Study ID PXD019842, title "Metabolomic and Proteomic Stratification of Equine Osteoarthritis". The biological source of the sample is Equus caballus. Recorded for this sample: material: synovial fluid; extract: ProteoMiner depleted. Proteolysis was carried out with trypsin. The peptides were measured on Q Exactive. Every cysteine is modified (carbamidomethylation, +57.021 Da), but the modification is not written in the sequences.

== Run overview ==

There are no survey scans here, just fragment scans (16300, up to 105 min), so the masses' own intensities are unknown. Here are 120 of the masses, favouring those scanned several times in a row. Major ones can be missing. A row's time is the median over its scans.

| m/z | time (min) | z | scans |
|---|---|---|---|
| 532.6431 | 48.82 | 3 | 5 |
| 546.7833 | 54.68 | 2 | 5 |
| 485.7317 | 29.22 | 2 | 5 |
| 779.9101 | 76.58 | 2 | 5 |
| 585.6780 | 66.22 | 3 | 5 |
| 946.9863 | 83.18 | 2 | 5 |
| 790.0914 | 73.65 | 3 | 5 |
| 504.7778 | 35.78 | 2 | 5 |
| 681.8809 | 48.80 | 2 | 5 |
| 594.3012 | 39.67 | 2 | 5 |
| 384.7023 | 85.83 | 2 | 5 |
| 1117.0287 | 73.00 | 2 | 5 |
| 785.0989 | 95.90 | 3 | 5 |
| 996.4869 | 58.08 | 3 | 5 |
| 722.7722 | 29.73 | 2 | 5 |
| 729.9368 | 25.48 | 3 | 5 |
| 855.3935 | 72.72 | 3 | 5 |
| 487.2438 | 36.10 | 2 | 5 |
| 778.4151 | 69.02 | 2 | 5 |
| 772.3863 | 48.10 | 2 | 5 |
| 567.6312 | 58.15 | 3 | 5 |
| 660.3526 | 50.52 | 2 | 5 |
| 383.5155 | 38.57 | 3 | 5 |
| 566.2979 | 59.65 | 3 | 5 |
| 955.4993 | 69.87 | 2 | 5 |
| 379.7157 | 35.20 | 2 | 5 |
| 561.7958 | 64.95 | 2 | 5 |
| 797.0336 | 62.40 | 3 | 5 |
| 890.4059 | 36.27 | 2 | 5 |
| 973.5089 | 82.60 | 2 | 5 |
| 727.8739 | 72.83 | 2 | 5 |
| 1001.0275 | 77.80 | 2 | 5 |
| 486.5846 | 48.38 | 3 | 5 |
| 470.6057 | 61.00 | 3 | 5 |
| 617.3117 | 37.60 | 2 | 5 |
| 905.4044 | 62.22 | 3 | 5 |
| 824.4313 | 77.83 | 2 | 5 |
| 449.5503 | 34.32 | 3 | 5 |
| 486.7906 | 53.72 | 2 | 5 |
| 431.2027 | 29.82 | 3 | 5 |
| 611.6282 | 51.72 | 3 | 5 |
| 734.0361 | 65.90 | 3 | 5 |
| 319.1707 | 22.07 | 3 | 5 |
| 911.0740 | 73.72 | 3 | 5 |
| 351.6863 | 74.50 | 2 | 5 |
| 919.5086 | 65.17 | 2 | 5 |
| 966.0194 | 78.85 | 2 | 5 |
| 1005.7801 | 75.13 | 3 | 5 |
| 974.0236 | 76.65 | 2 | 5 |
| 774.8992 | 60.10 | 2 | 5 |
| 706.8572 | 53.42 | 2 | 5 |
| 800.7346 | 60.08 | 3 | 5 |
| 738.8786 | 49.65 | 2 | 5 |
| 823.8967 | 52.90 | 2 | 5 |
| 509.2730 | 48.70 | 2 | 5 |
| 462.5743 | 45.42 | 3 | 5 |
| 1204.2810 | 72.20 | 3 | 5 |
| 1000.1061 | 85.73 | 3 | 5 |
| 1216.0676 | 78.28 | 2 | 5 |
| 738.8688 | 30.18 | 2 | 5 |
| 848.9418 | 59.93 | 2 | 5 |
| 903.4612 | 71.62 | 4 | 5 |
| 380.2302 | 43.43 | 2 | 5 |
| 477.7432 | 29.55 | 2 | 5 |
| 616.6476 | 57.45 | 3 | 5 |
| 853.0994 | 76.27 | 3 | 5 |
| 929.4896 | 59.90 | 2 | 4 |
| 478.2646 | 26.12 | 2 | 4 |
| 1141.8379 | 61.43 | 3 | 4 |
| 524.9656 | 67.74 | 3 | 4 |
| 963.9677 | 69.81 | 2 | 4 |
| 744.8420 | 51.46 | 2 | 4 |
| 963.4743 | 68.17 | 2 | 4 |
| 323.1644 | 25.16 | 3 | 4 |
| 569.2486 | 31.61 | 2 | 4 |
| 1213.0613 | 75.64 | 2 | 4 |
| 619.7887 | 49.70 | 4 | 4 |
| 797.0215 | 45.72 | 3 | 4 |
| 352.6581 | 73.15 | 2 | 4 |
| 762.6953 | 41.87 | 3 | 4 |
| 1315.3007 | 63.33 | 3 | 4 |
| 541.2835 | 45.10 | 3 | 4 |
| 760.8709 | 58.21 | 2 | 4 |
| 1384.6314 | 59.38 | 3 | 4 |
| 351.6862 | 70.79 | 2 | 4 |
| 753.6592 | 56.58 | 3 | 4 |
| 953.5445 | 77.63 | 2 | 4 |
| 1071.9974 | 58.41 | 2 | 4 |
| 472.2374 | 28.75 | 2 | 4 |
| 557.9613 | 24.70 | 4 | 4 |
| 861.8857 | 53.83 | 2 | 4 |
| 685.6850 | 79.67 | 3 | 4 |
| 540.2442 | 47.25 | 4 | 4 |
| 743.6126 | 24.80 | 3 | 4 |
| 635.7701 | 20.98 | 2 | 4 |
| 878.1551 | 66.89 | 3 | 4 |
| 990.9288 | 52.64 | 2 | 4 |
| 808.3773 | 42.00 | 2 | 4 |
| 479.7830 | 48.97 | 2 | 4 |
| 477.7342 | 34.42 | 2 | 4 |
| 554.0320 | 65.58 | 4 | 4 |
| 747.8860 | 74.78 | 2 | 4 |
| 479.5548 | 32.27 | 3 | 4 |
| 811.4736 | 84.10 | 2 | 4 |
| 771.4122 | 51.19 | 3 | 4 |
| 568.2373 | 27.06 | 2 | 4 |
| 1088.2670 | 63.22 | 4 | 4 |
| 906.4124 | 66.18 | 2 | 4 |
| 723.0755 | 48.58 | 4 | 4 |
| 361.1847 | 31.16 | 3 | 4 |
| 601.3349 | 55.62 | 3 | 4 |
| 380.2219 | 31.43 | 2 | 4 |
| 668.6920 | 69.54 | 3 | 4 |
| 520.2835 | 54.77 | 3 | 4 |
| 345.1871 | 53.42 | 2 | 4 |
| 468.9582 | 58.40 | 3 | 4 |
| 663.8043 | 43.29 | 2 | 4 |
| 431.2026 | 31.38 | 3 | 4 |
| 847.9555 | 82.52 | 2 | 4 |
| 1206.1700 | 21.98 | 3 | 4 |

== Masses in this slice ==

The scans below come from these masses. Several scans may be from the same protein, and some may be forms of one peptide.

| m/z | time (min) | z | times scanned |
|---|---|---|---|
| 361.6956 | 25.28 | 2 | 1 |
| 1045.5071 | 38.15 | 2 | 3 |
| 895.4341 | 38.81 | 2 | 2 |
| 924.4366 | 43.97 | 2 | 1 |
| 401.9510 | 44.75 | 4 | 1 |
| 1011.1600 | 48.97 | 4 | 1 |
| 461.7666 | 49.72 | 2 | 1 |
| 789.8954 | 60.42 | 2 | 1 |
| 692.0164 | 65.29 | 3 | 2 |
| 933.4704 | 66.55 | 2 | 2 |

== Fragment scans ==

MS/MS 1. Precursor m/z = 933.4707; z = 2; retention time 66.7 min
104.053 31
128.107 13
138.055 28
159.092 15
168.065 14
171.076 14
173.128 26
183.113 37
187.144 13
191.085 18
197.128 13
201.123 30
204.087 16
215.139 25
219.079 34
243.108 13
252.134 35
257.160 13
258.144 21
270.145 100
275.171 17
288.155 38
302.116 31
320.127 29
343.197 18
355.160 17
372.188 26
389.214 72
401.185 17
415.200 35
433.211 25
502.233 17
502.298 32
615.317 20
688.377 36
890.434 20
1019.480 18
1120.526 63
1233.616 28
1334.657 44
Labelled peaks:
y2	275.171
y3	389.214
y4	502.298
y5	688.377
y7	890.434
y8	1019.480
y9	1120.526
y10	1233.616
y11	1334.657
b2	201.123
b3	288.155
y2-H2O	257.160
y2-NH3	258.144
y3-NH3	372.188
b2-H2O	183.113
b3-H2O	270.145
b4-H2O	401.185
b6-H2O	615.317
a2	173.128
int. LT-CO	187.144
int. SM-CO	191.085
int. LT-H2O	197.128
int. LT	215.139
int. SM	219.079
int. NQ	243.108
int. TSM-H2O	302.116
int. TSM	320.127
int. DWL	415.200
int. TSML	433.211
int. SDWL	502.233
Imm-M	104.053
Imm-W	159.092
Peptide candidates:
1. VTSMLTITESDWLNQK [99%]

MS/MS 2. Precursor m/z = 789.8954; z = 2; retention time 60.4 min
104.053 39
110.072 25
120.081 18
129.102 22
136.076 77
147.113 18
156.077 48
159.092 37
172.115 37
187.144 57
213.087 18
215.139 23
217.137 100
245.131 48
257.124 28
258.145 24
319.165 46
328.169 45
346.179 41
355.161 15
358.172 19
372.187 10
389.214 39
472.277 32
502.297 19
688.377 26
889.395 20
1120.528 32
Compared with scan 1, the neutral mass is about 287.15 Da lighter. The peaks in common include that scan's y3, y4, y5 and y9.
Labelled peaks:
y1	147.113
y3	389.214
y4	502.297
y5	688.377
y9	1120.528
b2	245.131
b3	346.179
y1-H2O	129.102
y2-NH3	258.145
y3-NH3	372.187
b3-H2O	328.169
a2	217.137
int. LT-CO	187.144
int. LT	215.139
Imm-M	104.053
Imm-W	159.092
Peptide candidates:
1. MLTITESDWLNQK [99%]

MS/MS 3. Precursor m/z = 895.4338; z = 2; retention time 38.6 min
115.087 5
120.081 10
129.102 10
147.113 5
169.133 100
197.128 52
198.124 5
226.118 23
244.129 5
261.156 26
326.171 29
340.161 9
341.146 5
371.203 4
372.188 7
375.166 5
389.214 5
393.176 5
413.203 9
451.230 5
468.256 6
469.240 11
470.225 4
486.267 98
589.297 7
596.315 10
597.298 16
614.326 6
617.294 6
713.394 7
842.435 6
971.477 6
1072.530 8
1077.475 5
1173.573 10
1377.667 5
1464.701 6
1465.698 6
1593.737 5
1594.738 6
Labelled peaks:
y1	147.113
y2	261.156
y3	389.214
y4	486.267
y5	614.326
y6	713.394
y7	842.435
y8	971.477
y9	1072.530
y10	1173.573
y12	1377.667
y13	1464.701
y14	1593.737
b2	197.128
b3	326.171
b4	413.203
b5	470.225
b6	617.294
b10	1077.475
y1-H2O	129.102
y2-NH3	244.129
y3-H2O	371.203
y3-NH3	372.188
y4-H2O	468.256
y4-NH3	469.240
y5-NH3	597.298
a2	169.133
a6	589.297
int. QP-CO	198.124
int. QP	226.118
int. PQN	340.161
int. SGFT	393.176
Imm-F	120.081
y13 iso1	1465.698
y14 iso1	1594.738
Peptide candidates:
1. PVESGFTTEEVQPQNK [99%]

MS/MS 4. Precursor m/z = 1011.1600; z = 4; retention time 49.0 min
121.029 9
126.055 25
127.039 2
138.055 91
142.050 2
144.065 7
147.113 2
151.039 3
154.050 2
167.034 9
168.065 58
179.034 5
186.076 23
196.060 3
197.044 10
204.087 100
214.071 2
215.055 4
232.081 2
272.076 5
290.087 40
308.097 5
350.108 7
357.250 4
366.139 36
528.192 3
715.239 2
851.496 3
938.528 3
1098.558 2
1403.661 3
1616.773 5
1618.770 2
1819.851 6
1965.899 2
Labelled peaks:
y1	147.113
y3	357.250
y8	851.496
y9	938.528
y10	1098.558
y13	1403.661
ox HexNAc fragment	138.055
ox HexNAc fragment	144.065
ox HexNAc-2H2O	168.065
ox HexNAc-H2O	186.076
ox HexNAc	204.087
ox NeuGc-H2O	290.087
ox NeuGc	308.097
ox HexHexNAc	366.139
ox Hex2HexNAc	528.192
Y0	1616.773
Y1	1819.851
Y1+Fuc	1965.899
Peptide candidates:
1. N[Glycan:HexNAc5Hex4Fuc1NeuGc2]VSSMCSPNSPVPIK selected as M+1 [90%]

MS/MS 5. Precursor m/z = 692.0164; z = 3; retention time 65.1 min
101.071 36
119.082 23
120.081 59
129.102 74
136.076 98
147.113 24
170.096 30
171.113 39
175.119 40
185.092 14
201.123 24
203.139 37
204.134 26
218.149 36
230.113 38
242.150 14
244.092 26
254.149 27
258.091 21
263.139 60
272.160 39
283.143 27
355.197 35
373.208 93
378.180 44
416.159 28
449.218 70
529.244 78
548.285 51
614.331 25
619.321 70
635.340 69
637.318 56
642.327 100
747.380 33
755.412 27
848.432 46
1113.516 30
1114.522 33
Labelled peaks:
y1	147.113
y2	218.149
y3	378.180
y4	449.218
y5	548.285
y6	619.321
y7	747.380
y8	848.432
b5	529.244
b6	642.327
b7	755.412
b10	1113.516
y1-H2O	129.102
y2-NH3	201.123
a6	614.331
int. AVA	242.150
int. SAL-H2O	254.149
int. SAL	272.160
int. PCSA	416.159
Imm-Q	101.071
b10 iso1	1114.522
Peptide candidates:
1. IPCSALLQDDITQAVACAK [99%]

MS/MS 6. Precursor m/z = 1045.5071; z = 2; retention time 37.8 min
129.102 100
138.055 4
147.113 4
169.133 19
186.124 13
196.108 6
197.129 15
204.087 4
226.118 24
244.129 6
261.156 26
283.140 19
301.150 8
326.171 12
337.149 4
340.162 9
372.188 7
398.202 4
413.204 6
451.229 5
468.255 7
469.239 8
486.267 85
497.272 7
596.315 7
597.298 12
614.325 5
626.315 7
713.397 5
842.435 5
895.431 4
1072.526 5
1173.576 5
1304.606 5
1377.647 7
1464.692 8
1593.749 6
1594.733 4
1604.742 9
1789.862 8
Compared with scan 3, this peptide measures about 300.15 Da heavier. The peaks in common include scan 3's y4, y5, y6, y7, y9, y10, y13 and y14. Moved by the same mass: that scan's b2 to 497.272 (b5 here), b3 to 626.315 (b6 here).
Labelled peaks:
y1	147.113
y2	261.156
y4	486.267
y5	614.325
y6	713.397
y7	842.435
y9	1072.526
y10	1173.576
y13	1464.692
y14	1593.749
y16	1789.862
y16(2+)	895.431
b3	301.150
b4	398.202
b5	497.272
b6	626.315
b15	1604.742
y1-H2O	129.102
y2-NH3	244.129
y3-NH3	372.188
y4-H2O	468.255
y4-NH3	469.239
y5-NH3	597.298
b3-H2O	283.140
int. PV-CO	169.133
int. GK	186.124
int. PV	197.129
int. QP	226.118
int. PVE	326.171
int. PQN	340.162
int. PVES	413.204
Peptide candidates:
1. DGKPVESGFTTEEVQPQNK [99%]

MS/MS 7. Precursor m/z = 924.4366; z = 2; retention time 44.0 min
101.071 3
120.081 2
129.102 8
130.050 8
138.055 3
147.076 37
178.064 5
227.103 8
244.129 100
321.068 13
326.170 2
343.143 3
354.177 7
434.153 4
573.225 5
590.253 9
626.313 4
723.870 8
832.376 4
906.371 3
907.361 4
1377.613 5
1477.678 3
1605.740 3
Labelled peaks:
y1	147.076
y2	244.129
b6	626.313
b13	1377.613
y1-NH3	130.050
y2-NH3	227.103
y3-H2O	354.177
int. PVE	326.170
Imm-Q	101.071
Imm-F	120.081
Peptide candidates:
1. DGKPVESGFTTEEVQPQ [90%]

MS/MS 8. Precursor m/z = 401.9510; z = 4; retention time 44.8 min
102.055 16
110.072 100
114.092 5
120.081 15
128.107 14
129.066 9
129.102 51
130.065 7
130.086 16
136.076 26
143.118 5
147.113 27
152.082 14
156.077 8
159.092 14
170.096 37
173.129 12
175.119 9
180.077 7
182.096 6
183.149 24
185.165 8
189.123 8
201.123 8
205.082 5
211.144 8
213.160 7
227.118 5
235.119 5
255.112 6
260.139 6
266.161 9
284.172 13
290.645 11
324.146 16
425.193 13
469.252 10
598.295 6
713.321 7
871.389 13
Labelled peaks:
y1	147.113
y2	284.172
y4	469.252
y5	598.295
y6	713.321
y8	871.389
b2	201.123
y1-H2O	129.102
y1-NH3	130.086
y2-H2O	266.161
y5-H2O(2+)	290.645
a2	173.129
int. PL-CO	183.149
int. PL	211.144
int. HP	235.119
int. WH	324.146
int. TWH	425.193
Imm-E	102.055
Imm-H	110.072
Imm-W	159.092
Peptide candidates:
1. VTWHPLSADEGQHK [99%]

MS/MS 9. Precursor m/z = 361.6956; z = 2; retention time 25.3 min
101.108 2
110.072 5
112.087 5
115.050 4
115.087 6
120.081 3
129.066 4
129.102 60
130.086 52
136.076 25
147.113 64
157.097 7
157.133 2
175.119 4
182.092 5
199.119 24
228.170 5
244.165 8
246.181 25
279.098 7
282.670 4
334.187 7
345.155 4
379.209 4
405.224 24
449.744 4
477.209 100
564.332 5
Labelled peaks: -
Peptide candidates: none found

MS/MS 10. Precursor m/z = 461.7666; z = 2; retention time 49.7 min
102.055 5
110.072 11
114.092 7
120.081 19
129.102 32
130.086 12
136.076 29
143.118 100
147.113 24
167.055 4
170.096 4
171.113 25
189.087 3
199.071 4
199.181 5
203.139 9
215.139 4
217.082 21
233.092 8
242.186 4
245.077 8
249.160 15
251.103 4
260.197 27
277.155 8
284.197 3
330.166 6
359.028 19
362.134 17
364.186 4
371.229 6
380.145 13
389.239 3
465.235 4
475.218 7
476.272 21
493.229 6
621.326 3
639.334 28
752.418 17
Labelled peaks:
y1	147.113
y2	260.197
y3	389.239
y4	476.272
y5	639.334
y6	752.418
b2	171.113
b3	284.197
y1-H2O	129.102
y1-NH3	130.086
y2-H2O	242.186
y3-H2O	371.229
y5-H2O	621.326
a2	143.118
int. SE-CO	189.087
int. SE-H2O	199.071
int. SE	217.082
int. YS-H2O	233.092
int. LY-CO	249.160
int. YS	251.103
int. LY	277.155
int. SEI	330.166
int. YSE-H2O	362.134
int. LYS	364.186
int. YSE	380.145
int. LYSE	493.229
Imm-E	102.055
Imm-Y	136.076
Peptide candidates:
1. GLLYSEIK [99%]

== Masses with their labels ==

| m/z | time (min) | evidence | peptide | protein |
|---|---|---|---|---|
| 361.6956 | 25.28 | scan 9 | unknown | - |
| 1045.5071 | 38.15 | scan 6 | DGKPVESGFTTEEVQPQNK | IGHM |
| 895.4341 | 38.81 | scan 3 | PVESGFTTEEVQPQNK | IGHM |
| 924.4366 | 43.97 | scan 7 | DGKPVESGFTTEEVQPQ | IGHM |
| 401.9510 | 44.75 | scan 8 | VTWHPLSADEGQHK | COL14A1 |
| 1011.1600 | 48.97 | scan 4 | N[Glycan:HexNAc5Hex4Fuc1NeuGc2]VSSMCSPNSPVPIK selected as M+1 | IGHM |
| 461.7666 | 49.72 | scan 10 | GLLYSEIK | TF |
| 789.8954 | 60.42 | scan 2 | MLTITESDWLNQK | IGHM |
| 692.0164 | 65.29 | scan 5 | IPCSALLQDDITQAVACAK | LYZ |
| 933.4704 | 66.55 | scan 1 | VTSMLTITESDWLNQK | IGHM |

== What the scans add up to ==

- Scans 1, 2, 3, 4, 6 and 7: 6 peptides of Ig mu chain C region (IGHM, A0A3Q2H908). These scans cover residues 278-296, 305-320 and 336-350 of its 601 residues.